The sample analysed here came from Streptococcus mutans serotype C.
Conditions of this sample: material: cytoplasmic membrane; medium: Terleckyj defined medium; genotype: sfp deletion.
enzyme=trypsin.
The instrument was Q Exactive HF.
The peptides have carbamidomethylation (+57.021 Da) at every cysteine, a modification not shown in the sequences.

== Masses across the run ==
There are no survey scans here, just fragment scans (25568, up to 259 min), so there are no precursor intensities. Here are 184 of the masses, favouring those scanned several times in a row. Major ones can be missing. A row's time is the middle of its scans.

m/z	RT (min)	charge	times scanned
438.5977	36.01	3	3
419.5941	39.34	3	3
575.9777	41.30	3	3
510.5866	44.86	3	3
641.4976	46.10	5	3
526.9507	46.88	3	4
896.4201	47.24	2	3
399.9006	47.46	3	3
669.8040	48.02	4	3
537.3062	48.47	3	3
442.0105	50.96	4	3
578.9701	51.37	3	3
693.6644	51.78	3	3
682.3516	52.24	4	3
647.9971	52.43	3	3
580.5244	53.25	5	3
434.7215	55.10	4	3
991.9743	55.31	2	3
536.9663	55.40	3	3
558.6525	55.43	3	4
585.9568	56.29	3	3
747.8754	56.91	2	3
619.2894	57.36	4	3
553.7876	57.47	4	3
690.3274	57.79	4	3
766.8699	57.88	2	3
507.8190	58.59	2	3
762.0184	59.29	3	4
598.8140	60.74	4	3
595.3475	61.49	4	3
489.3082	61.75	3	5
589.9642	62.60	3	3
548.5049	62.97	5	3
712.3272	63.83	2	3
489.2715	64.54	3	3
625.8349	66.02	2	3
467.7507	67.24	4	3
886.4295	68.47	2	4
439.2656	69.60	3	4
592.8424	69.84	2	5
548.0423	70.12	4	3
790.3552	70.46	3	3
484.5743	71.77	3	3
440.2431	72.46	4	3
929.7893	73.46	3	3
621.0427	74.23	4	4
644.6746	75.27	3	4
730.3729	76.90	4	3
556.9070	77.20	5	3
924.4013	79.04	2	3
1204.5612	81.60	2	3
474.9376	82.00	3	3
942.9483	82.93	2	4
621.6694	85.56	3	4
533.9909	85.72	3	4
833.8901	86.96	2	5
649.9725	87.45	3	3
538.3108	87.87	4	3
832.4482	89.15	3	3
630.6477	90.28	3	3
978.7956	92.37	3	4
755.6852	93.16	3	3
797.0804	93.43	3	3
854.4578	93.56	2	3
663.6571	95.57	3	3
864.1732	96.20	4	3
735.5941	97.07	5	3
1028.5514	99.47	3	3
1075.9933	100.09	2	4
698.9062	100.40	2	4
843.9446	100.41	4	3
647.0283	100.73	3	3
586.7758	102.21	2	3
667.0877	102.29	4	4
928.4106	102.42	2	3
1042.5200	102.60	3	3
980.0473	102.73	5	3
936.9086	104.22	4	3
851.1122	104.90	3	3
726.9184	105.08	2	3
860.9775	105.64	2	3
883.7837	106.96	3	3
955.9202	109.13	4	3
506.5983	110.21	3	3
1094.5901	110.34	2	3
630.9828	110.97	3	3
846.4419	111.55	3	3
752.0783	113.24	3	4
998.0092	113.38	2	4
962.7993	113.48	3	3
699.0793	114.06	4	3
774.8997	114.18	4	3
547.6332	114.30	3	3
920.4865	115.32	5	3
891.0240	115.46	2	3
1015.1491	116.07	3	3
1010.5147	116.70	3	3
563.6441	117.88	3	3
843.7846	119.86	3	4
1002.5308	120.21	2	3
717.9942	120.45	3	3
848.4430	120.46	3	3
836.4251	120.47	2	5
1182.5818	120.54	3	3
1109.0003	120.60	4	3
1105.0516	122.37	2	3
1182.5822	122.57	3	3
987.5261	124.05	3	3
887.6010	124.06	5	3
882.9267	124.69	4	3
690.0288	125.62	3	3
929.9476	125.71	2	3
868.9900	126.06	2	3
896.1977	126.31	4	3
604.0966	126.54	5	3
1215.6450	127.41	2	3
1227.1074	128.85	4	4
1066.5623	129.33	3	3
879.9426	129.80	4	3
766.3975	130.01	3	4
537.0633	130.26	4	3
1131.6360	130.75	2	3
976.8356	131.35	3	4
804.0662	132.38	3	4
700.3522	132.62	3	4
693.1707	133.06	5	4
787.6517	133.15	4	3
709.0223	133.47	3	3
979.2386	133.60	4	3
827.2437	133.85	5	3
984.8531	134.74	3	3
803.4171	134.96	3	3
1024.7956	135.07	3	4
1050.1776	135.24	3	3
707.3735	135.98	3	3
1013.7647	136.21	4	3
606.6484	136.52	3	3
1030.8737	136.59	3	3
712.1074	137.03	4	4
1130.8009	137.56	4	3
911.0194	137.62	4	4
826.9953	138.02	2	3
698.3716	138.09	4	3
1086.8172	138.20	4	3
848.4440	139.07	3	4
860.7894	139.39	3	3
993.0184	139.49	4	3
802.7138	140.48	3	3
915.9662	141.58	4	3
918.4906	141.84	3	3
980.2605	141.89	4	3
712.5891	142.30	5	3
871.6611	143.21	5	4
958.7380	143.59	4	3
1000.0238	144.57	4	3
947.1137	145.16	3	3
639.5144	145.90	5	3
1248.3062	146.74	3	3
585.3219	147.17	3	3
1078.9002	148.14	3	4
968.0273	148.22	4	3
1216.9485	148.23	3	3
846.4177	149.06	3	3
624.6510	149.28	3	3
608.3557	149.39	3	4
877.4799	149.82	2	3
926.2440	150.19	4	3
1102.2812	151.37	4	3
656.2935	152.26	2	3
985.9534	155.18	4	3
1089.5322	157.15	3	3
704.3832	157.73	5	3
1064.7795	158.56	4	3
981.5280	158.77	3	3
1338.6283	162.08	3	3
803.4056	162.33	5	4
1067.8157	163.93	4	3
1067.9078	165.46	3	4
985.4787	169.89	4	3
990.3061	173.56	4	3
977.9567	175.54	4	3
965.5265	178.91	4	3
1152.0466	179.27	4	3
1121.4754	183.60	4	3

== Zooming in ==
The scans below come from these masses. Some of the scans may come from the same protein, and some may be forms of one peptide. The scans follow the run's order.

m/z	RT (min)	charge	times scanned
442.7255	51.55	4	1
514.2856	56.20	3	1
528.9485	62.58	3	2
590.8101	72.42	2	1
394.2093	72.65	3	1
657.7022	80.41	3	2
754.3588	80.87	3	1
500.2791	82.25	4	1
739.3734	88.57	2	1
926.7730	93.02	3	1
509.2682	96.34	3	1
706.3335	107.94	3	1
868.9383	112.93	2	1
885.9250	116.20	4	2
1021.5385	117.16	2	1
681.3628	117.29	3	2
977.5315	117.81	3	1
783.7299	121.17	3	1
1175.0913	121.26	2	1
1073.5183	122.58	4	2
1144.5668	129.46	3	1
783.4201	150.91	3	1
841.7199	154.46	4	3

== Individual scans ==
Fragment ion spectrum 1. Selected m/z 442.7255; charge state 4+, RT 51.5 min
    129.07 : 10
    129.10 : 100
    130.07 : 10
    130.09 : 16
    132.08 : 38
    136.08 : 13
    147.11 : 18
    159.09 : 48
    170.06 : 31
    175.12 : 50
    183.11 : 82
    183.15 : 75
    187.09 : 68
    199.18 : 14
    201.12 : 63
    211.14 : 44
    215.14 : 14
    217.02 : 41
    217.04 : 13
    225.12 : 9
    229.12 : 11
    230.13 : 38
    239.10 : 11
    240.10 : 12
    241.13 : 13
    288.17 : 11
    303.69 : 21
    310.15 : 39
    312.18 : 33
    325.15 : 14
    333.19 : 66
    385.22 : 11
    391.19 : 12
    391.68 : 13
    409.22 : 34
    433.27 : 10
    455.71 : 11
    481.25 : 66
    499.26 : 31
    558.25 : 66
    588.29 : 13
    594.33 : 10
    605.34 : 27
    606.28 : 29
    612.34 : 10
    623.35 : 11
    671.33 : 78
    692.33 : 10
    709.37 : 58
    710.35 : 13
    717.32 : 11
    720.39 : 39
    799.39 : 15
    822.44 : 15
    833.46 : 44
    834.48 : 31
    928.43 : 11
Candidate peptides: {"EVNRLDLEQLDMHR": "high, 99%"}
Fragment matches:
    129.07 : 10 <unknown>
    129.10 : 100 <unknown>
    130.07 : 10 <unknown>
    130.09 : 16 <unknown>
    132.08 : 38 <unknown>
    136.08 : 13 <unknown>
    147.11 : 18 <unknown>
    159.09 : 48 <unknown>
    170.06 : 31 <unknown>
    175.12 : 50 <y1>
    183.11 : 82 <unknown>
    183.15 : 75 <unknown>
    187.09 : 68 <unknown>
    199.18 : 14 <unknown>
    201.12 : 63 <a2>
    211.14 : 44 <unknown>
    215.14 : 14 <unknown>
    217.02 : 41 <unknown>
    217.04 : 13 <unknown>
    225.12 : 9 <unknown>
    229.12 : 11 <b2>
    230.13 : 38 <unknown>
    239.10 : 11 <unknown>
    240.10 : 12 <unknown>
    241.13 : 13 <b4-H2O 2+>
    288.17 : 11 <unknown>
    303.69 : 21 <unknown>
    310.15 : 39 <y7 3+>
    312.18 : 33 <y2>
    325.15 : 14 <b3-H2O>
    333.19 : 66 <unknown>
    385.22 : 11 <RLD internal>
    391.19 : 12 <y6-H2O 2+>
    391.68 : 13 <y6-NH3 2+>
    409.22 : 34 <unknown>
    433.27 : 10 <unknown>
    455.71 : 11 <y7-H2O 2+>
    481.25 : 66 <b4-H2O>
    499.26 : 31 <b4>
    558.25 : 66 <y4>
    588.29 : 13 <unknown>
    594.33 : 10 <b5-H2O>
    605.34 : 27 <unknown>
    606.28 : 29 <unknown>
    612.34 : 10 <b5>
    623.35 : 11 <unknown>
    671.33 : 78 <y5>
    692.33 : 10 <unknown>
    709.37 : 58 <b6-H2O>
    710.35 : 13 <b6-NH3>
    717.32 : 11 <unknown>
    720.39 : 39 <unknown>
    799.39 : 15 <y6>
    822.44 : 15 <b7-H2O>
    833.46 : 44 <unknown>
    834.48 : 31 <unknown>
    928.43 : 11 <y7>

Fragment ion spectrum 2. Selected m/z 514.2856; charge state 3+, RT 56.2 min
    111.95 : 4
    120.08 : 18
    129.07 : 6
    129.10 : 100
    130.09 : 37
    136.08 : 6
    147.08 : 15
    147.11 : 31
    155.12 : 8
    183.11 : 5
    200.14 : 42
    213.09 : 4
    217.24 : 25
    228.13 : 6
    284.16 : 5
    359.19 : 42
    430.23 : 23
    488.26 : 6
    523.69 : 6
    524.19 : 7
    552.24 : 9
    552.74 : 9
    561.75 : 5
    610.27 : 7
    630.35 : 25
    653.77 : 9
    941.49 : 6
Candidate peptides: {"NIMLKDPVSIAPDK": "fairly high, 90%"}
Fragment matches:
    111.95 : 4 <unknown>
    120.08 : 18 <unknown>
    129.07 : 6 <unknown>
    129.10 : 100 <y1-H2O>
    130.09 : 37 <y1-NH3>
    136.08 : 6 <unknown>
    147.08 : 15 <unknown>
    147.11 : 31 <y1>
    155.12 : 8 <unknown>
    183.11 : 5 <unknown>
    200.14 : 42 <a2>
    213.09 : 4 <DP internal>
    217.24 : 25 <unknown>
    228.13 : 6 <b2>
    284.16 : 5 <PVS internal>
    359.19 : 42 <y3>
    430.23 : 23 <y4>
    488.26 : 6 <MLKD internal>
    523.69 : 6 <unknown>
    524.19 : 7 <unknown>
    552.24 : 9 <unknown>
    552.74 : 9 <unknown>
    561.75 : 5 <unknown>
    610.27 : 7 <unknown>
    630.35 : 25 <y6>
    653.77 : 9 <unknown>
    941.49 : 6 <y9>

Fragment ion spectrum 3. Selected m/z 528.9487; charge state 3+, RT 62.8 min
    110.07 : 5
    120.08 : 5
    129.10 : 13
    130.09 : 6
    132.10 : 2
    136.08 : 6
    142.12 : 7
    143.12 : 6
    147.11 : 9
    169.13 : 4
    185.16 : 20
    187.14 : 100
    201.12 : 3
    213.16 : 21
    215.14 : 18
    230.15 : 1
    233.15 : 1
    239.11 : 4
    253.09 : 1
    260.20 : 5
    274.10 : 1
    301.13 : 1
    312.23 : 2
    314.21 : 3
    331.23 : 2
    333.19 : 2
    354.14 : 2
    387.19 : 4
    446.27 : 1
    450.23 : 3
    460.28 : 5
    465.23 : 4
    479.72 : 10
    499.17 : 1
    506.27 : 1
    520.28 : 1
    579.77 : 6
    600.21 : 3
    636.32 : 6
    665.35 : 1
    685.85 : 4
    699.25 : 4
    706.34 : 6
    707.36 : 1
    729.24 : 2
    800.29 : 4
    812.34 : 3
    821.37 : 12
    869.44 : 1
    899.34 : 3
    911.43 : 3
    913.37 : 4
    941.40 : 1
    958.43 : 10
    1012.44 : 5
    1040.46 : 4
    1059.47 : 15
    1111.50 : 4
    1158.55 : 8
Candidate peptides: {"TIVLVTHDMDEALK": "high, 99%"}
Fragment matches:
    110.07 : 5 <imm(H)>
    120.08 : 5 <unknown>
    129.10 : 13 <y1-H2O>
    130.09 : 6 <y1-NH3>
    132.10 : 2 <unknown>
    136.08 : 6 <unknown>
    142.12 : 7 <unknown>
    143.12 : 6 <unknown>
    147.11 : 9 <y1>
    169.13 : 4 <unknown>
    185.16 : 20 <IV-CO internal>
    187.14 : 100 <a2>
    201.12 : 3 <VT internal>
    213.16 : 21 <IV internal>
    215.14 : 18 <b2>
    230.15 : 1 <unknown>
    233.15 : 1 <unknown>
    239.11 : 4 <TH internal>
    253.09 : 1 <HD internal>
    260.20 : 5 <y2>
    274.10 : 1 <unknown>
    301.13 : 1 <unknown>
    312.23 : 2 <VLV internal>
    314.21 : 3 <b3>
    331.23 : 2 <y3>
    333.19 : 2 <unknown>
    354.14 : 2 <THD internal>
    387.19 : 4 <unknown>
    446.27 : 1 <unknown>
    450.23 : 3 <unknown>
    460.28 : 5 <y4>
    465.23 : 4 <unknown>
    479.72 : 10 <y8 2+>
    499.17 : 1 <unknown>
    506.27 : 1 <unknown>
    520.28 : 1 <unknown>
    579.77 : 6 <y10 2+>
    600.21 : 3 <unknown>
    636.32 : 6 <y11 2+>
    665.35 : 1 <unknown>
    685.85 : 4 <y12 2+>
    699.25 : 4 <unknown>
    706.34 : 6 <y6>
    707.36 : 1 <unknown>
    729.24 : 2 <unknown>
    800.29 : 4 <unknown>
    812.34 : 3 <unknown>
    821.37 : 12 <y7>
    869.44 : 1 <unknown>
    899.34 : 3 <unknown>
    911.43 : 3 <unknown>
    913.37 : 4 <unknown>
    941.40 : 1 <y8-NH3>
    958.43 : 10 <y8>
    1012.44 : 5 <unknown>
    1040.46 : 4 <unknown>
    1059.47 : 15 <y9>
    1111.50 : 4 <unknown>
    1158.55 : 8 <y10>

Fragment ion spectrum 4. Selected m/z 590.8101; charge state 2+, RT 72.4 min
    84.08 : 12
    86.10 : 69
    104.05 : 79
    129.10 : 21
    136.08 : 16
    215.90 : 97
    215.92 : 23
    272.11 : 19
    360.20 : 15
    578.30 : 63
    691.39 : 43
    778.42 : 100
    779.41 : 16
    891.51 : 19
Candidate peptides: {"GTMLSIAFANR": "high, 99%"}
Fragment matches:
    84.08 : 12 <unknown>
    86.10 : 69 <imm(L/I)>
    104.05 : 79 <imm(M)>
    129.10 : 21 <unknown>
    136.08 : 16 <unknown>
    215.90 : 97 <unknown>
    215.92 : 23 <unknown>
    272.11 : 19 <b3-H2O>
    360.20 : 15 <y3>
    578.30 : 63 <y5>
    691.39 : 43 <y6>
    778.42 : 100 <y7>
    779.41 : 16 <unknown>
    891.51 : 19 <y8>

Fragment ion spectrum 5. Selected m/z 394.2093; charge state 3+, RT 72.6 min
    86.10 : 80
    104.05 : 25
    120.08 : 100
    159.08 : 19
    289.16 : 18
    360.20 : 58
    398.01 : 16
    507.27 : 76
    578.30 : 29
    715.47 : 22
Candidate peptides: {"GTMLSIAFANR": "high, 99%"}
Fragment matches:
    86.10 : 80 <imm(L/I)>
    104.05 : 25 <imm(M)>
    120.08 : 100 <imm(F)>
    159.08 : 19 <b2>
    289.16 : 18 <y2>
    360.20 : 58 <y3>
    398.01 : 16 <unknown>
    507.27 : 76 <y4>
    578.30 : 29 <y5>
    715.47 : 22 <unknown>

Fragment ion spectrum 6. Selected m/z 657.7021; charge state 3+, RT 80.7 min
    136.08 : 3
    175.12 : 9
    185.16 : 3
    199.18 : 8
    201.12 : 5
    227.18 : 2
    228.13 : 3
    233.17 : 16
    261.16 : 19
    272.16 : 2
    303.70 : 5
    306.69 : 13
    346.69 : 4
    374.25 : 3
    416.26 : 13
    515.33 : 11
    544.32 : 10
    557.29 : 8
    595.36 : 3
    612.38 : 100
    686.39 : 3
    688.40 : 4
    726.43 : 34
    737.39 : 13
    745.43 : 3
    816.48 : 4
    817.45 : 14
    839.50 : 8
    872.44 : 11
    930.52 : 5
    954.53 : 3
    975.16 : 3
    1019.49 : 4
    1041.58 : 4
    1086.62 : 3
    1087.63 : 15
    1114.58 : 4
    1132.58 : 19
Candidate peptides: {"IFIKGEEISDLNPVQLR": "high, 99%"}
Fragment matches:
    136.08 : 3 <unknown>
    175.12 : 9 <y1>
    185.16 : 3 <unknown>
    199.18 : 8 <unknown>
    201.12 : 5 <IS internal>
    227.18 : 2 <unknown>
    228.13 : 3 <LN internal>
    233.17 : 16 <a2>
    261.16 : 19 <b2>
    272.16 : 2 <unknown>
    303.70 : 5 <unknown>
    306.69 : 13 <y5 2+>
    346.69 : 4 <unknown>
    374.25 : 3 <b3>
    416.26 : 13 <y3>
    515.33 : 11 <y4>
    544.32 : 10 <unknown>
    557.29 : 8 <unknown>
    595.36 : 3 <y5-NH3>
    612.38 : 100 <y5>
    686.39 : 3 <unknown>
    688.40 : 4 <b6>
    726.43 : 34 <y6>
    737.39 : 13 <unknown>
    745.43 : 3 <unknown>
    816.48 : 4 <unknown>
    817.45 : 14 <b7>
    839.50 : 8 <y7>
    872.44 : 11 <unknown>
    930.52 : 5 <b8>
    954.53 : 3 <y8>
    975.16 : 3 <unknown>
    1019.49 : 4 <unknown>
    1041.58 : 4 <y9>
    1086.62 : 3 <unknown>
    1087.63 : 15 <unknown>
    1114.58 : 4 <b10-H2O>
    1132.58 : 19 <b10>

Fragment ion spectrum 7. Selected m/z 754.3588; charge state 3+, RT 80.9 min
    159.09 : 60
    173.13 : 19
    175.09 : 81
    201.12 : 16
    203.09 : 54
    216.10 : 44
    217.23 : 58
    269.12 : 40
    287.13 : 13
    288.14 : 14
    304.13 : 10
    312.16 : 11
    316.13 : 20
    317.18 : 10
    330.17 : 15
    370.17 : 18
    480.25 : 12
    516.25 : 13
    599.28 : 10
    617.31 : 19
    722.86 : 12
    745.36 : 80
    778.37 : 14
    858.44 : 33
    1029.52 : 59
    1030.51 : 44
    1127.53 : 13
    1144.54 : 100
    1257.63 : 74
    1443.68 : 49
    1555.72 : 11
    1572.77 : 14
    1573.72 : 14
Candidate peptides: {"AMTNATVEWIDGNLGAHTTMK": "high, 99%"}
Fragment matches:
    159.09 : 60 <imm(W)>
    173.13 : 19 <TV-CO internal>
    175.09 : 81 <a2>
    201.12 : 16 <TV internal>
    203.09 : 54 <b2>
    216.10 : 44 <TN internal>
    217.23 : 58 <unknown>
    269.12 : 40 <TNA-H2O internal>
    287.13 : 13 <TNA internal>
    288.14 : 14 <EW-CO internal>
    304.13 : 10 <b3>
    312.16 : 11 <TVE-H2O internal>
    316.13 : 20 <EW internal>
    317.18 : 10 <unknown>
    330.17 : 15 <TVE internal>
    370.17 : 18 <unknown>
    480.25 : 12 <y4>
    516.25 : 13 <TVEW internal>
    599.28 : 10 <unknown>
    617.31 : 19 <y5>
    722.86 : 12 <unknown>
    745.36 : 80 <y7>
    778.37 : 14 <y14-NH3 2+>
    858.44 : 33 <y8>
    1029.52 : 59 <y10>
    1030.51 : 44 <unknown>
    1127.53 : 13 <unknown>
    1144.54 : 100 <y11>
    1257.63 : 74 <y12>
    1443.68 : 49 <unknown>
    1555.72 : 11 <b15-H2O>
    1572.77 : 14 <y14>
    1573.72 : 14 <b15>

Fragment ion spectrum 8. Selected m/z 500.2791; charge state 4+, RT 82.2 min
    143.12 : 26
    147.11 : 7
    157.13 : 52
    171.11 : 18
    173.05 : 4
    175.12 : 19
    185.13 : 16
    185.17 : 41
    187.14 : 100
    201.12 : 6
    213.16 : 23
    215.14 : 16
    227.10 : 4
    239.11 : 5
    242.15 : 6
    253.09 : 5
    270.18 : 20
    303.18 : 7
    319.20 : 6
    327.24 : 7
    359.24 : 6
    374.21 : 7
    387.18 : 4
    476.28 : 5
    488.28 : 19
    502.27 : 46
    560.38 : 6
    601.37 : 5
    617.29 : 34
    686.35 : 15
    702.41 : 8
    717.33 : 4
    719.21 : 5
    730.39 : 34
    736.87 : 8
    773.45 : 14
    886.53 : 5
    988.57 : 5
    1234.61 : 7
Compared with scan 3, this peptide measures about 413.26 Da heavier. Recurring here: that scan's b2 and y1. Moved by the same mass, divided by the ion's charge: scan 3's y8 2+ to 686.35 (y12 2+ here).
Candidate peptides: {"TIVLVTHDMDEALKLATK": "fairly high, 90%"}
Fragment matches:
    143.12 : 26 <unknown>
    147.11 : 7 <y1>
    157.13 : 52 <unknown>
    171.11 : 18 <unknown>
    173.05 : 4 <unknown>
    175.12 : 19 <unknown>
    185.13 : 16 <unknown>
    185.17 : 41 <unknown>
    187.14 : 100 <a2>
    201.12 : 6 <unknown>
    213.16 : 23 <unknown>
    215.14 : 16 <b2>
    227.10 : 4 <unknown>
    239.11 : 5 <unknown>
    242.15 : 6 <unknown>
    253.09 : 5 <unknown>
    270.18 : 20 <unknown>
    303.18 : 7 <unknown>
    319.20 : 6 <y3>
    327.24 : 7 <unknown>
    359.24 : 6 <unknown>
    374.21 : 7 <unknown>
    387.18 : 4 <unknown>
    476.28 : 5 <unknown>
    488.28 : 19 <unknown>
    502.27 : 46 <unknown>
    560.38 : 6 <y5>
    601.37 : 5 <unknown>
    617.29 : 34 <unknown>
    686.35 : 15 <y12 2+>
    702.41 : 8 <unknown>
    717.33 : 4 <unknown>
    719.21 : 5 <unknown>
    730.39 : 34 <unknown>
    736.87 : 8 <y13 2+>
    773.45 : 14 <unknown>
    886.53 : 5 <unknown>
    988.57 : 5 <y9>
    1234.61 : 7 <unknown>

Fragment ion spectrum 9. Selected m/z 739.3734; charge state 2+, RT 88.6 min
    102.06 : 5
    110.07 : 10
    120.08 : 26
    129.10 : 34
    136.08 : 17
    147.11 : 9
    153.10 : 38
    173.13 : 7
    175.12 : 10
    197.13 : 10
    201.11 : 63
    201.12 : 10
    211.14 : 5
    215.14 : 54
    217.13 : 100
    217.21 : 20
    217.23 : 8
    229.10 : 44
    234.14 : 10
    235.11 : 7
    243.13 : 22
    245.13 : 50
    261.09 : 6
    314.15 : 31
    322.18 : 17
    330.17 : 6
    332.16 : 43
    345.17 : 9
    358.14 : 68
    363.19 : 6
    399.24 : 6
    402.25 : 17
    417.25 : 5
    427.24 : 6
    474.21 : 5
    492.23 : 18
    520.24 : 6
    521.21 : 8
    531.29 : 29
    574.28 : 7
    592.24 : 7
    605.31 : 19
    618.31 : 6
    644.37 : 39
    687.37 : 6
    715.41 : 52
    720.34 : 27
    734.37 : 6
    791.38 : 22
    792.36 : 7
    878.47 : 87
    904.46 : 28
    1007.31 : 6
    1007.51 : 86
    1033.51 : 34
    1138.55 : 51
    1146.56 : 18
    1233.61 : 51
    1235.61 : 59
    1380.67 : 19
Candidate peptides: {"ELPMEYAIELNR": "high, 99%"}
Fragment matches:
    102.06 : 5 <a1>
    110.07 : 10 <unknown>
    120.08 : 26 <unknown>
    129.10 : 34 <unknown>
    136.08 : 17 <imm(Y)>
    147.11 : 9 <unknown>
    153.10 : 38 <unknown>
    173.13 : 7 <unknown>
    175.12 : 10 <y1>
    197.13 : 10 <unknown>
    201.11 : 63 <unknown>
    201.12 : 10 <unknown>
    211.14 : 5 <unknown>
    215.14 : 54 <a2>
    217.13 : 100 <unknown>
    217.21 : 20 <unknown>
    217.23 : 8 <unknown>
    229.10 : 44 <unknown>
    234.14 : 10 <unknown>
    235.11 : 7 <unknown>
    243.13 : 22 <b2>
    245.13 : 50 <unknown>
    261.09 : 6 <unknown>
    314.15 : 31 <unknown>
    322.18 : 17 <b3-H2O>
    330.17 : 6 <unknown>
    332.16 : 43 <unknown>
    345.17 : 9 <unknown>
    358.14 : 68 <PME internal>
    363.19 : 6 <unknown>
    399.24 : 6 <unknown>
    402.25 : 17 <y3>
    417.25 : 5 <unknown>
    427.24 : 6 <unknown>
    474.21 : 5 <unknown>
    492.23 : 18 <unknown>
    520.24 : 6 <unknown>
    521.21 : 8 <PMEY internal>
    531.29 : 29 <y4>
    574.28 : 7 <unknown>
    592.24 : 7 <PMEYA internal>
    605.31 : 19 <unknown>
    618.31 : 6 <y10 2+>
    644.37 : 39 <y5>
    687.37 : 6 <unknown>
    715.41 : 52 <y6>
    720.34 : 27 <unknown>
    734.37 : 6 <unknown>
    791.38 : 22 <unknown>
    792.36 : 7 <unknown>
    878.47 : 87 <y7>
    904.46 : 28 <unknown>
    1007.31 : 6 <unknown>
    1007.51 : 86 <y8>
    1033.51 : 34 <unknown>
    1138.55 : 51 <y9>
    1146.56 : 18 <unknown>
    1233.61 : 51 <unknown>
    1235.61 : 59 <y10>
    1380.67 : 19 <unknown>

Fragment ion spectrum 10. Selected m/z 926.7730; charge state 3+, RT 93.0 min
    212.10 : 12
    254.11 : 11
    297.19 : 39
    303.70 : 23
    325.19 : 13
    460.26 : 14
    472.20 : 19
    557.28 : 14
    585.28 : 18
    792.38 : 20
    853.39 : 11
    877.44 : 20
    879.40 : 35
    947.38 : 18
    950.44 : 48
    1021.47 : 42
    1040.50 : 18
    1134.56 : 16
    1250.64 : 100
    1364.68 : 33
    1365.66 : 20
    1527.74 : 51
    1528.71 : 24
Candidate peptides: {"NQEMSDELILPSSAELAASSDSNIEK": "low, 60%"}
Fragment matches:
    212.10 : 12 <unknown>
    254.11 : 11 <unknown>
    297.19 : 39 <unknown>
    303.70 : 23 <unknown>
    325.19 : 13 <unknown>
    460.26 : 14 <unknown>
    472.20 : 19 <PSSAE internal>
    557.28 : 14 <unknown>
    585.28 : 18 <unknown>
    792.38 : 20 <y7>
    853.39 : 11 <unknown>
    877.44 : 20 <unknown>
    879.40 : 35 <y8>
    947.38 : 18 <b8>
    950.44 : 48 <y9>
    1021.47 : 42 <y10>
    1040.50 : 18 <unknown>
    1134.56 : 16 <y11>
    1250.64 : 100 <unknown>
    1364.68 : 33 <unknown>
    1365.66 : 20 <unknown>
    1527.74 : 51 <unknown>
    1528.71 : 24 <unknown>
Apparently also in the isolation window: GPGIYNPLYSIENATSR (2+), giving 212.10 is b3; 325.19 is b4; 877.44 is y8; 1040.50 is y9; 1364.68 is y12; 1527.74 is y13

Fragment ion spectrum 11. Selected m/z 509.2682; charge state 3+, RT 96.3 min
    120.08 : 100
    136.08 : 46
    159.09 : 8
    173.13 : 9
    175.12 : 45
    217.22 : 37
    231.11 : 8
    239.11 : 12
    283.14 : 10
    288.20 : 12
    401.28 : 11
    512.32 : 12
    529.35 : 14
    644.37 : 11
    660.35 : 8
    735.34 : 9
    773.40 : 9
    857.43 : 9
Candidate peptides: {"ISFYLEEDQLLR": "high, 99%"}
Fragment matches:
    120.08 : 100 <imm(F)>
    136.08 : 46 <imm(Y)>
    159.09 : 8 <unknown>
    173.13 : 9 <a2>
    175.12 : 45 <y1>
    217.22 : 37 <unknown>
    231.11 : 8 <unknown>
    239.11 : 12 <unknown>
    283.14 : 10 <unknown>
    288.20 : 12 <y2>
    401.28 : 11 <y3>
    512.32 : 12 <y4-NH3>
    529.35 : 14 <y4>
    644.37 : 11 <y5>
    660.35 : 8 <unknown>
    735.34 : 9 <unknown>
    773.40 : 9 <y6>
    857.43 : 9 <unknown>

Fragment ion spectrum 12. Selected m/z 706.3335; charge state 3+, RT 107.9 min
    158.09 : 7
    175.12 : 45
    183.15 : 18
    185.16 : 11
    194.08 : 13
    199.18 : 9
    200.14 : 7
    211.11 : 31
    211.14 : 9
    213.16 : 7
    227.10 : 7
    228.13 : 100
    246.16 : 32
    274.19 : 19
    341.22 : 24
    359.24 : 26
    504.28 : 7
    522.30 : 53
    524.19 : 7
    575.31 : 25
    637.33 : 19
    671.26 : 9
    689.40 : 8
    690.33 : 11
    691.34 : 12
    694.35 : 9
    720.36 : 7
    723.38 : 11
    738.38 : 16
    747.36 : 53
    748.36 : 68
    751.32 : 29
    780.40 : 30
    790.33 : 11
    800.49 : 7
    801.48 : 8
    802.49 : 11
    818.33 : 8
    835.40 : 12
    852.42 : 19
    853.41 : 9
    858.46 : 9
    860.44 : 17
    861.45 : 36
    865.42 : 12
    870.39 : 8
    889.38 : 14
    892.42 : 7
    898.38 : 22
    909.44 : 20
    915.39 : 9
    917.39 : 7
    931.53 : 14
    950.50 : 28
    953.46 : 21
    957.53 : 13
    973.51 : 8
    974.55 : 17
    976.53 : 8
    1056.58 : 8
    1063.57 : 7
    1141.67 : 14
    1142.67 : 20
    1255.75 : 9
Candidate peptides: {"LKTDNNFSDQSFWDMIR": "low, 40%"}
Fragment matches:
    158.09 : 7 <y1-NH3>
    175.12 : 45 <y1>
    183.15 : 18 <unknown>
    185.16 : 11 <unknown>
    194.08 : 13 <unknown>
    199.18 : 9 <unknown>
    200.14 : 7 <unknown>
    211.11 : 31 <unknown>
    211.14 : 9 <unknown>
    213.16 : 7 <unknown>
    227.10 : 7 <unknown>
    228.13 : 100 <unknown>
    246.16 : 32 <unknown>
    274.19 : 19 <unknown>
    341.22 : 24 <unknown>
    359.24 : 26 <unknown>
    504.28 : 7 <unknown>
    522.30 : 53 <unknown>
    524.19 : 7 <unknown>
    575.31 : 25 <unknown>
    637.33 : 19 <unknown>
    671.26 : 9 <unknown>
    689.40 : 8 <unknown>
    690.33 : 11 <b12-H2O 2+>
    691.34 : 12 <unknown>
    694.35 : 9 <unknown>
    720.36 : 7 <y5>
    723.38 : 11 <unknown>
    738.38 : 16 <unknown>
    747.36 : 53 <unknown>
    748.36 : 68 <unknown>
    751.32 : 29 <unknown>
    780.40 : 30 <unknown>
    790.33 : 11 <unknown>
    800.49 : 7 <unknown>
    801.48 : 8 <unknown>
    802.49 : 11 <unknown>
    818.33 : 8 <unknown>
    835.40 : 12 <unknown>
    852.42 : 19 <unknown>
    853.41 : 9 <unknown>
    858.46 : 9 <unknown>
    860.44 : 17 <unknown>
    861.45 : 36 <unknown>
    865.42 : 12 <unknown>
    870.39 : 8 <unknown>
    889.38 : 14 <unknown>
    892.42 : 7 <unknown>
    898.38 : 22 <unknown>
    909.44 : 20 <unknown>
    915.39 : 9 <b15 2+>
    917.39 : 7 <unknown>
    931.53 : 14 <unknown>
    950.50 : 28 <unknown>
    953.46 : 21 <unknown>
    957.53 : 13 <unknown>
    973.51 : 8 <unknown>
    974.55 : 17 <unknown>
    976.53 : 8 <unknown>
    1056.58 : 8 <unknown>
    1063.57 : 7 <unknown>
    1141.67 : 14 <unknown>
    1142.67 : 20 <unknown>
    1255.75 : 9 <unknown>
Apparently also in the isolation window: LKFEGLIEPIILGDATEVR (3+), giving 274.19 is y2; 504.28 is y4; 575.31 is b5; 747.36 is y7; 860.44 is y8

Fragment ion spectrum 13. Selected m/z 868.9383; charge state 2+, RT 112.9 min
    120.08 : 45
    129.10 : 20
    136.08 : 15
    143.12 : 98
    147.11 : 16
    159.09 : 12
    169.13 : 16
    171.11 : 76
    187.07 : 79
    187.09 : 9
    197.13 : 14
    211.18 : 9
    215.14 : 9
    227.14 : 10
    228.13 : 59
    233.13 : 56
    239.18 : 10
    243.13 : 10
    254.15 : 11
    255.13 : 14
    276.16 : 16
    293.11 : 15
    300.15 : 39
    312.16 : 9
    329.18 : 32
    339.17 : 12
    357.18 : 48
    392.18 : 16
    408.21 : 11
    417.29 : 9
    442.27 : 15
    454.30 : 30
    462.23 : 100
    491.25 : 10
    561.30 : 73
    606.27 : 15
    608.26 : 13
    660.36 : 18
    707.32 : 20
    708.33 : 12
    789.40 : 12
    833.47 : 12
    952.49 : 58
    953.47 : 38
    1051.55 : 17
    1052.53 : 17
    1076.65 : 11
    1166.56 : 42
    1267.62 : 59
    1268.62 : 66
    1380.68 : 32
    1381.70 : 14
Candidate peptides: {"GLGELTDVYEVVWEK": "high, 99%"}
Fragment matches:
    120.08 : 45 <unknown>
    129.10 : 20 <y1-H2O>
    136.08 : 15 <imm(Y)>
    143.12 : 98 <a2>
    147.11 : 16 <y1>
    159.09 : 12 <imm(W)>
    169.13 : 16 <unknown>
    171.11 : 76 <b2>
    187.07 : 79 <GE internal>
    187.09 : 9 <unknown>
    197.13 : 14 <LT-H2O internal>
    211.18 : 9 <unknown>
    215.14 : 9 <LT internal>
    227.14 : 10 <unknown>
    228.13 : 59 <b3>
    233.13 : 56 <unknown>
    239.18 : 10 <unknown>
    243.13 : 10 <EL internal>
    254.15 : 11 <unknown>
    255.13 : 14 <unknown>
    276.16 : 16 <y2>
    293.11 : 15 <YE internal>
    300.15 : 39 <LGE internal>
    312.16 : 9 <unknown>
    329.18 : 32 <a4>
    339.17 : 12 <b4-H2O>
    357.18 : 48 <b4>
    392.18 : 16 <VYE internal>
    408.21 : 11 <unknown>
    417.29 : 9 <unknown>
    442.27 : 15 <unknown>
    454.30 : 30 <unknown>
    462.23 : 100 <y3>
    491.25 : 10 <VYEV internal>
    561.30 : 73 <y4>
    606.27 : 15 <unknown>
    608.26 : 13 <unknown>
    660.36 : 18 <unknown>
    707.32 : 20 <unknown>
    708.33 : 12 <unknown>
    789.40 : 12 <unknown>
    833.47 : 12 <unknown>
    952.49 : 58 <unknown>
    953.47 : 38 <unknown>
    1051.55 : 17 <y8>
    1052.53 : 17 <unknown>
    1076.65 : 11 <unknown>
    1166.56 : 42 <y9>
    1267.62 : 59 <y10>
    1268.62 : 66 <y10 isotope>
    1380.68 : 32 <unknown>
    1381.70 : 14 <unknown>

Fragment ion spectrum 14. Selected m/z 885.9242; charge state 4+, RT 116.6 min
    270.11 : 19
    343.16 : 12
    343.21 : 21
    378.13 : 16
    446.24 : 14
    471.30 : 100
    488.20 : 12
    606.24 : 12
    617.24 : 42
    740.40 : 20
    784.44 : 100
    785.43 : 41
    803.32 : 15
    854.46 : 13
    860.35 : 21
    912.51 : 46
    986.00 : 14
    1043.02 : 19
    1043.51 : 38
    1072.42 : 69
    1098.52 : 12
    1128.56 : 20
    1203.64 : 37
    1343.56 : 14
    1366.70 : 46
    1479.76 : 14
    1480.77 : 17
Candidate peptides: {"MPMQEWGPDLTGIDFDDIIYYQKPTDKPAR": "fairly high, 90%"}
Fragment matches:
    270.11 : 19 <GPD internal>
    343.16 : 12 <unknown>
    343.21 : 21 <y3>
    378.13 : 16 <DFD internal>
    446.24 : 14 <unknown>
    471.30 : 100 <y4>
    488.20 : 12 <b4>
    606.24 : 12 <unknown>
    617.24 : 42 <b5>
    740.40 : 20 <y12 2+>
    784.44 : 100 <y7>
    785.43 : 41 <unknown>
    803.32 : 15 <b6>
    854.46 : 13 <y14 2+>
    860.35 : 21 <b7>
    912.51 : 46 <unknown>
    986.00 : 14 <unknown>
    1043.02 : 19 <y17 2+>
    1043.51 : 38 <y17 2+ isotope>
    1072.42 : 69 <b9>
    1098.52 : 12 <unknown>
    1128.56 : 20 <unknown>
    1203.64 : 37 <y10>
    1343.56 : 14 <b12>
    1366.70 : 46 <y11>
    1479.76 : 14 <unknown>
    1480.77 : 17 <unknown>

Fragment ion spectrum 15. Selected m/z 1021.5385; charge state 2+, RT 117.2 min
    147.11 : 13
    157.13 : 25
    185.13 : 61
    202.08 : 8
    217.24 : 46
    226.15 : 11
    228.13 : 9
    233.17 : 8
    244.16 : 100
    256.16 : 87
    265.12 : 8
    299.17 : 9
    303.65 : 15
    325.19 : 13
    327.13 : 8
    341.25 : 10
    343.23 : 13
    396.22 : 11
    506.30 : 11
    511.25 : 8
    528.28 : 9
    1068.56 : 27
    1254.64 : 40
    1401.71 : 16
Candidate peptides: {"LAALNSAFWSGGTFIYVPK": "high, 99%"}
Fragment matches:
    147.11 : 13 <y1>
    157.13 : 25 <a2>
    185.13 : 61 <b2>
    202.08 : 8 <NS internal>
    217.24 : 46 <unknown>
    226.15 : 11 <y2-H2O>
    228.13 : 9 <LN internal>
    233.17 : 8 <unknown>
    244.16 : 100 <y2>
    256.16 : 87 <b3>
    265.12 : 8 <unknown>
    299.17 : 9 <ALN internal>
    303.65 : 15 <unknown>
    325.19 : 13 <unknown>
    327.13 : 8 <unknown>
    341.25 : 10 <unknown>
    343.23 : 13 <y3>
    396.22 : 11 <unknown>
    506.30 : 11 <y4>
    511.25 : 8 <unknown>
    528.28 : 9 <unknown>
    1068.56 : 27 <y10>
    1254.64 : 40 <y11>
    1401.71 : 16 <y12>

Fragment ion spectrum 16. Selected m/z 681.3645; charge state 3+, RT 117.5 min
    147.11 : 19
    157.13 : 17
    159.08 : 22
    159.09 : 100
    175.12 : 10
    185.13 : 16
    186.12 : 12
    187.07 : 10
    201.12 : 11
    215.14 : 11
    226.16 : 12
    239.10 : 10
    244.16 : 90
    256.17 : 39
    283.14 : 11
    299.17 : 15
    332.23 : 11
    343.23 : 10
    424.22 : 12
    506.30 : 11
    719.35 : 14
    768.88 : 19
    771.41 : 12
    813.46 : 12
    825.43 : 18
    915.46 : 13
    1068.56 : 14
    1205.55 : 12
The same neutral mass as scan 15, at another charge and at about the same time. Recurring here: scan 15's b2, b3, y1, y2, y3, y4 and y10.
Candidate peptides: {"LAALNSAFWSGGTFIYVPK": "fairly high, 90%"}
Fragment matches:
    147.11 : 19 <y1>
    157.13 : 17 <a2>
    159.08 : 22 <SA internal>
    159.09 : 100 <imm(W)>
    175.12 : 10 <unknown>
    185.13 : 16 <b2>
    186.12 : 12 <unknown>
    187.07 : 10 <unknown>
    201.12 : 11 <unknown>
    215.14 : 11 <unknown>
    226.16 : 12 <y2-H2O>
    239.10 : 10 <unknown>
    244.16 : 90 <y2>
    256.17 : 39 <b3>
    283.14 : 11 <unknown>
    299.17 : 15 <ALN internal>
    332.23 : 11 <unknown>
    343.23 : 10 <y3>
    424.22 : 12 <FIY internal>
    506.30 : 11 <y4>
    719.35 : 14 <unknown>
    768.88 : 19 <unknown>
    771.41 : 12 <b8-NH3>
    813.46 : 12 <unknown>
    825.43 : 18 <unknown>
    915.46 : 13 <unknown>
    1068.56 : 14 <y10>
    1205.55 : 12 <unknown>

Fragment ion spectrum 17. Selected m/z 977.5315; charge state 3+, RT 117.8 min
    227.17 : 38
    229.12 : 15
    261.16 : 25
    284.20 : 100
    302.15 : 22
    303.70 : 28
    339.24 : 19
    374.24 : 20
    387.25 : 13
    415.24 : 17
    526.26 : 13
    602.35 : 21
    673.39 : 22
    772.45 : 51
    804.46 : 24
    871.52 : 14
Candidate peptides: {"LLGMIDVESLNNNYKQNLVVADILNK": "fairly high, 90%"}
Fragment matches:
    227.17 : 38 <b2>
    229.12 : 15 <ID internal>
    261.16 : 25 <y2>
    284.20 : 100 <b3>
    302.15 : 22 <LGM internal>
    303.70 : 28 <unknown>
    339.24 : 19 <unknown>
    374.24 : 20 <y3>
    387.25 : 13 <unknown>
    415.24 : 17 <b4>
    526.26 : 13 <unknown>
    602.35 : 21 <y5>
    673.39 : 22 <y6>
    772.45 : 51 <y7>
    804.46 : 24 <unknown>
    871.52 : 14 <y8>

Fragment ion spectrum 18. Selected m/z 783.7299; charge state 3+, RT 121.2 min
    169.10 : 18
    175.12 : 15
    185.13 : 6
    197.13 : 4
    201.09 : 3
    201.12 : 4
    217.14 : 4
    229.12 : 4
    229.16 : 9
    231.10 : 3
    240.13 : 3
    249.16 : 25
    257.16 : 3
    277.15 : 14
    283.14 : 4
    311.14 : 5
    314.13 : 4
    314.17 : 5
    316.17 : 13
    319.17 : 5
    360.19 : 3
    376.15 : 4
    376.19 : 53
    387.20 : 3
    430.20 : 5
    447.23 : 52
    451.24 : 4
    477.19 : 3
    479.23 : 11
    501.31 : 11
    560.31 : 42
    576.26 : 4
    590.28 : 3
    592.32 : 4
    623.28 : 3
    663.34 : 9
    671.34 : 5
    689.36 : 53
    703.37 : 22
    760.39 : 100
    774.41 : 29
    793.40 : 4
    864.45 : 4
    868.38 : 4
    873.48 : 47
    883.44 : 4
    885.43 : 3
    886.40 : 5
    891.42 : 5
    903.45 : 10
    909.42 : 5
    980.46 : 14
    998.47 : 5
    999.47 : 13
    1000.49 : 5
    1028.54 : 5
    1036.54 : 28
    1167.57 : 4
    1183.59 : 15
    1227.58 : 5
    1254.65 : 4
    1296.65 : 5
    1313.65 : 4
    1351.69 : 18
Candidate peptides: {"IYTETVGYAPAFYIAEIAGGSR": "high, 99%"}
Fragment matches:
    169.10 : 18 <AP internal>
    175.12 : 15 <y1>
    185.13 : 6 <IA internal>
    197.13 : 4 <unknown>
    201.09 : 3 <AE internal>
    201.12 : 4 <TV internal>
    217.14 : 4 <unknown>
    229.12 : 4 <unknown>
    229.16 : 9 <unknown>
    231.10 : 3 <TE internal>
    240.13 : 3 <APA internal>
    249.16 : 25 <a2>
    257.16 : 3 <unknown>
    277.15 : 14 <b2>
    283.14 : 4 <FY-CO internal>
    311.14 : 5 <FY internal>
    314.13 : 4 <unknown>
    314.17 : 5 <IAE internal>
    316.17 : 13 <PAF internal>
    319.17 : 5 <y3>
    360.19 : 3 <b3-H2O>
    376.15 : 4 <unknown>
    376.19 : 53 <y4>
    387.20 : 3 <APAF internal>
    430.20 : 5 <unknown>
    447.23 : 52 <y5>
    451.24 : 4 <unknown>
    477.19 : 3 <unknown>
    479.23 : 11 <PAFY internal>
    501.31 : 11 <unknown>
    560.31 : 42 <y6>
    576.26 : 4 <unknown>
    590.28 : 3 <b5-H2O>
    592.32 : 4 <PAFYI internal>
    623.28 : 3 <unknown>
    663.34 : 9 <unknown>
    671.34 : 5 <y7-H2O>
    689.36 : 53 <y7>
    703.37 : 22 <unknown>
    760.39 : 100 <y8>
    774.41 : 29 <unknown>
    793.40 : 4 <y15 2+>
    864.45 : 4 <unknown>
    868.38 : 4 <unknown>
    873.48 : 47 <y9>
    883.44 : 4 <unknown>
    885.43 : 3 <unknown>
    886.40 : 5 <unknown>
    891.42 : 5 <unknown>
    903.45 : 10 <unknown>
    909.42 : 5 <unknown>
    980.46 : 14 <unknown>
    998.47 : 5 <b9>
    999.47 : 13 <unknown>
    1000.49 : 5 <unknown>
    1028.54 : 5 <unknown>
    1036.54 : 28 <y10>
    1167.57 : 4 <unknown>
    1183.59 : 15 <unknown>
    1227.58 : 5 <unknown>
    1254.65 : 4 <y12>
    1296.65 : 5 <unknown>
    1313.65 : 4 <b12>
    1351.69 : 18 <y13>

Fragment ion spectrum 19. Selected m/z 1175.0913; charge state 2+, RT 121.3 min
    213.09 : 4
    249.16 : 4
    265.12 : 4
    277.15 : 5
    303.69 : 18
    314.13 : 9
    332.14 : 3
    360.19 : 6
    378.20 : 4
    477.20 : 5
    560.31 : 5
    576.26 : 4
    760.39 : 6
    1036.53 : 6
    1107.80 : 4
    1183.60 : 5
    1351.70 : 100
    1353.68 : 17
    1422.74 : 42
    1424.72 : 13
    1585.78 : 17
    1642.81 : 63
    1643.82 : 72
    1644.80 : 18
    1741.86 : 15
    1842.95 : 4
Same neutral mass as scan 18, in a different charge state and at about the same time. Shared peaks include scan 18's b2, y6, y8, y10 and y13.
Candidate peptides: {"IYTETVGYAPAFYIAEIAGGSR": "high, 99%"}
Fragment matches:
    213.09 : 4 <unknown>
    249.16 : 4 <a2>
    265.12 : 4 <YT internal>
    277.15 : 5 <b2>
    303.69 : 18 <unknown>
    314.13 : 9 <TET-H2O internal>
    332.14 : 3 <TET internal>
    360.19 : 6 <b3-H2O>
    378.20 : 4 <b3>
    477.20 : 5 <unknown>
    560.31 : 5 <y6>
    576.26 : 4 <unknown>
    760.39 : 6 <y8>
    1036.53 : 6 <y10>
    1107.80 : 4 <unknown>
    1183.60 : 5 <y11>
    1351.70 : 100 <y13>
    1353.68 : 17 <unknown>
    1422.74 : 42 <y14>
    1424.72 : 13 <unknown>
    1585.78 : 17 <y15>
    1642.81 : 63 <y16>
    1643.82 : 72 <y16 isotope>
    1644.80 : 18 <unknown>
    1741.86 : 15 <y17>
    1842.95 : 4 <y18>

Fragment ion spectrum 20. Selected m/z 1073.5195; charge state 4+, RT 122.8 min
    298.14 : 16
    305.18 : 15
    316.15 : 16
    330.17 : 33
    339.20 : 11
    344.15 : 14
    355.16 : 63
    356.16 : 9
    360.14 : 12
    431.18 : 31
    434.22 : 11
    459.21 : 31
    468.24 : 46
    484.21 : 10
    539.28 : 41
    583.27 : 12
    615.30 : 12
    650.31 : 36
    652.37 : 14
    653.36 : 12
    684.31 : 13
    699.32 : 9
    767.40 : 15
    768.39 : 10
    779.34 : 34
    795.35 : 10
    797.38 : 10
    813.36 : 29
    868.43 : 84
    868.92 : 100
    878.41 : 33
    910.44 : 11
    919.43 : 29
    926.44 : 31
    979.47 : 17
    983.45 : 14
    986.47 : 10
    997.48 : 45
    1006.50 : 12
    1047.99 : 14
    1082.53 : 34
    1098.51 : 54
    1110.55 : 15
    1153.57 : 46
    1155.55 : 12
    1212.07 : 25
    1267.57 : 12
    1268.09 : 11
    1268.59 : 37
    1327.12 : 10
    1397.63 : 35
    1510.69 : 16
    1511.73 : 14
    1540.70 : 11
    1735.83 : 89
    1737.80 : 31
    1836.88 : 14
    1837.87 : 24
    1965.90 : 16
Candidate peptides: {"SIEEPQELAIDSLDVTQNITEETPQIEDFKVESEEASK": "high, 99%"}
Fragment matches:
    298.14 : 16 <IDS-H2O internal>
    305.18 : 15 <y3>
    316.15 : 16 <IDS internal>
    330.17 : 33 <b3>
    339.20 : 11 <unknown>
    344.15 : 14 <TQN internal>
    355.16 : 63 <EPQ internal>
    356.16 : 9 <unknown>
    360.14 : 12 <TEE internal>
    431.18 : 31 <DSLD internal>
    434.22 : 11 <y4>
    459.21 : 31 <b4>
    468.24 : 46 <PQEL internal>
    484.21 : 10 <unknown>
    539.28 : 41 <PQELA internal>
    583.27 : 12 <PQIED internal>
    615.30 : 12 <unknown>
    650.31 : 36 <y6>
    652.37 : 14 <PQELAI internal>
    653.36 : 12 <unknown>
    684.31 : 13 <b6>
    699.32 : 9 <y12 2+>
    767.40 : 15 <unknown>
    768.39 : 10 <unknown>
    779.34 : 34 <y7>
    795.35 : 10 <b7-H2O>
    797.38 : 10 <unknown>
    813.36 : 29 <b7>
    868.43 : 84 <y15 2+>
    868.92 : 100 <y15 2+ isotope>
    878.41 : 33 <y8>
    910.44 : 11 <y16-NH3 2+>
    919.43 : 29 <unknown>
    926.44 : 31 <b8>
    979.47 : 17 <b9-H2O>
    983.45 : 14 <y17 2+>
    986.47 : 10 <unknown>
    997.48 : 45 <b9>
    1006.50 : 12 <y9>
    1047.99 : 14 <y18 2+>
    1082.53 : 34 <unknown>
    1098.51 : 54 <y19 2+>
    1110.55 : 15 <b10>
    1153.57 : 46 <y10>
    1155.55 : 12 <unknown>
    1212.07 : 25 <y21 2+>
    1267.57 : 12 <y22-NH3 2+>
    1268.09 : 11 <unknown>
    1268.59 : 37 <y11>
    1327.12 : 10 <unknown>
    1397.63 : 35 <y12>
    1510.69 : 16 <unknown>
    1511.73 : 14 <unknown>
    1540.70 : 11 <unknown>
    1735.83 : 89 <y15>
    1737.80 : 31 <unknown>
    1836.88 : 14 <y16>
    1837.87 : 24 <y16 isotope>
    1965.90 : 16 <y17>

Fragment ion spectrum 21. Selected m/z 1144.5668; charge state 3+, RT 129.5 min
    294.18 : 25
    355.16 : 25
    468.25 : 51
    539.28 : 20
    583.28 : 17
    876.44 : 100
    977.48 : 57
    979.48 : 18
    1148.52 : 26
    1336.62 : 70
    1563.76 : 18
Candidate peptides: {"SIEEPQELAIDSLDVTQNITEETPQIEDFK": "low, 60%"}
Fragment matches:
    294.18 : 25 <y2>
    355.16 : 25 <EPQ internal>
    468.25 : 51 <PQEL internal>
    539.28 : 20 <PQELA internal>
    583.28 : 17 <unknown>
    876.44 : 100 <y7>
    977.48 : 57 <y8>
    979.48 : 18 <b9-H2O>
    1148.52 : 26 <unknown>
    1336.62 : 70 <y11>
    1563.76 : 18 <y13>

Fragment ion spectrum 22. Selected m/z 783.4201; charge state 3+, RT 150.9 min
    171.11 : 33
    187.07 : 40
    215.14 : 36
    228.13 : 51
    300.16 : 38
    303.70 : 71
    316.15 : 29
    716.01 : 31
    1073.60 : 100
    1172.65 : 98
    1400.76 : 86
Against scan 13, this peptide measures about 611.38 Da heavier. Shared peaks include scan 13's b2 and b3. Moved by the same mass: scan 13's y3 to 1073.60 (y8 here).
Candidate peptides: {"GLGELTDVYEVVWEKLQELK": "fairly high, 90%"}
Fragment matches:
    171.11 : 33 <b2>
    187.07 : 40 <GE internal>
    215.14 : 36 <LT internal>
    228.13 : 51 <b3>
    300.16 : 38 <LGE internal>
    303.70 : 71 <unknown>
    316.15 : 29 <unknown>
    716.01 : 31 <unknown>
    1073.60 : 100 <y8>
    1172.65 : 98 <y9>
    1400.76 : 86 <y11>

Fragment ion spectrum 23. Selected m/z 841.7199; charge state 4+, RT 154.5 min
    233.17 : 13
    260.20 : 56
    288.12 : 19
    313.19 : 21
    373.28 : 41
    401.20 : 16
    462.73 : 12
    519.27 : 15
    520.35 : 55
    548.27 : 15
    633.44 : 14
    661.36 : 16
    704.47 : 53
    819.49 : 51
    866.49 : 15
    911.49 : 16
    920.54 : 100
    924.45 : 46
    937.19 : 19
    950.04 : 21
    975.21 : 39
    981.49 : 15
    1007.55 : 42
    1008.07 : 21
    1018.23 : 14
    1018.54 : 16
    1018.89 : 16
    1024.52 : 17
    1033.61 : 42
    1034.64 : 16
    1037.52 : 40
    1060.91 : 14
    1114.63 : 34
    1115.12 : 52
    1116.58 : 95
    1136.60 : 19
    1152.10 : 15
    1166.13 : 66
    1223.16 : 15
Candidate peptides: {"LAQENPDRIVTIDAARPLEEVITDALFIIK": "high, 99%"}
Fragment matches:
    233.17 : 13 <unknown>
    260.20 : 56 <y2>
    288.12 : 19 <TDA internal>
    313.19 : 21 <b3>
    373.28 : 41 <y3>
    401.20 : 16 <TIDA internal>
    462.73 : 12 <b8 2+>
    519.27 : 15 <b9 2+>
    520.35 : 55 <y4>
    548.27 : 15 <unknown>
    633.44 : 14 <y5>
    661.36 : 16 <unknown>
    704.47 : 53 <y6>
    819.49 : 51 <y7>
    866.49 : 15 <unknown>
    911.49 : 16 <unknown>
    920.54 : 100 <y8>
    924.45 : 46 <b8>
    937.19 : 19 <unknown>
    950.04 : 21 <y17 2+>
    975.21 : 39 <unknown>
    981.49 : 15 <unknown>
    1007.55 : 42 <y18 2+>
    1008.07 : 21 <unknown>
    1018.23 : 14 <unknown>
    1018.54 : 16 <unknown>
    1018.89 : 16 <unknown>
    1024.52 : 17 <unknown>
    1033.61 : 42 <y9>
    1034.64 : 16 <unknown>
    1037.52 : 40 <b9>
    1060.91 : 14 <unknown>
    1114.63 : 34 <y20 2+>
    1115.12 : 52 <unknown>
    1116.58 : 95 <b20 2+>
    1136.60 : 19 <b10>
    1152.10 : 15 <unknown>
    1166.13 : 66 <b21 2+>
    1223.16 : 15 <unknown>

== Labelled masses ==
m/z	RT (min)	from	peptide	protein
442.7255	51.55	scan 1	EVNRLDLEQLDMHR	tmk
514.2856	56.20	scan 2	NIMLKDPVSIAPDK	Quaternary amine transport ATP-binding protein (A0AAX1K1G4)
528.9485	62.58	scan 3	TIVLVTHDMDEALK	Quaternary amine transport ATP-binding protein (A0AAX1K1G4)
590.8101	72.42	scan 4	GTMLSIAFANR	sufB
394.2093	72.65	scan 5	GTMLSIAFANR	sufB
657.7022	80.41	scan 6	IFIKGEEISDLNPVQLR	Quaternary amine transport ATP-binding protein (A0AAX1K1G4)
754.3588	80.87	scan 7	AMTNATVEWIDGNLGAHTTMK	sufB
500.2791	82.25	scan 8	TIVLVTHDMDEALKLATK	Quaternary amine transport ATP-binding protein (A0AAX1K1G4)
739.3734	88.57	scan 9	ELPMEYAIELNR	sufB
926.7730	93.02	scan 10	NQEMSDELILPSSAELAASSDSNIEK (uncertain)	Helix-turn-helix domain-containing protein (A0AAX1K288), if the peptide is right
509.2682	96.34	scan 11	ISFYLEEDQLLR	Quaternary amine transport ATP-binding protein (A0AAX1K1G4)
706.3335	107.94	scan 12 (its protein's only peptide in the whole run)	LKTDNNFSDQSFWDMIR (only a guess)	pksD, if the peptide is right (rests on one peptide)
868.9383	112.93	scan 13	GLGELTDVYEVVWEK	purC
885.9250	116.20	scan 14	MPMQEWGPDLTGIDFDDIIYYQKPTDKPAR	sufB
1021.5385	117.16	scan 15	LAALNSAFWSGGTFIYVPK	sufB
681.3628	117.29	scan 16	LAALNSAFWSGGTFIYVPK	sufB
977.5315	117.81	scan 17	LLGMIDVESLNNNYKQNLVVADILNK	Quaternary amine transport ATP-binding protein (A0AAX1K1G4)
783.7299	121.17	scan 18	IYTETVGYAPAFYIAEIAGGSR	galK
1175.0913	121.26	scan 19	IYTETVGYAPAFYIAEIAGGSR	galK
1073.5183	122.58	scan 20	SIEEPQELAIDSLDVTQNITEETPQIEDFKVESEEASK	Helix-turn-helix domain-containing protein (A0AAX1K288)
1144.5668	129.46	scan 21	SIEEPQELAIDSLDVTQNITEETPQIEDFK (uncertain)	Helix-turn-helix domain-containing protein (A0AAX1K288), if the peptide is right
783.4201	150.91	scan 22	GLGELTDVYEVVWEKLQELK	purC
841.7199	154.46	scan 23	LAQENPDRIVTIDAARPLEEVITDALFIIK	tmk

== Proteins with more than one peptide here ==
- Scans 1 and 23: 2 peptides of Thymidylate kinase (tmk, Q8DSU6). These scans cover residues 155-168 and 177-206 of its 212 residues.
- Scans 2, 3, 6, 8, 11 and 17: 6 peptides of Quaternary amine transport ATP-binding protein (IGS65_007385, A0AAX1K1G4). These scans cover residues 63-79, 192-209, 257-270 and 296-333 of its 383 residues.
- Scans 4, 5, 7, 9, 14, 15 and 16: 5 peptides of Fe-S cluster assembly protein SufB (sufB, A0AAX1K1K6). These scans cover residues 67-96, 178-196, 284-304, 317-327 and 449-460 of its 471 residues.
- Scans 13 and 22: 2 peptides of Phosphoribosylaminoimidazole-succinocarboxamide synthase (purC, Q8DWL6). These scans cover residues 216-235 of its 235 residues.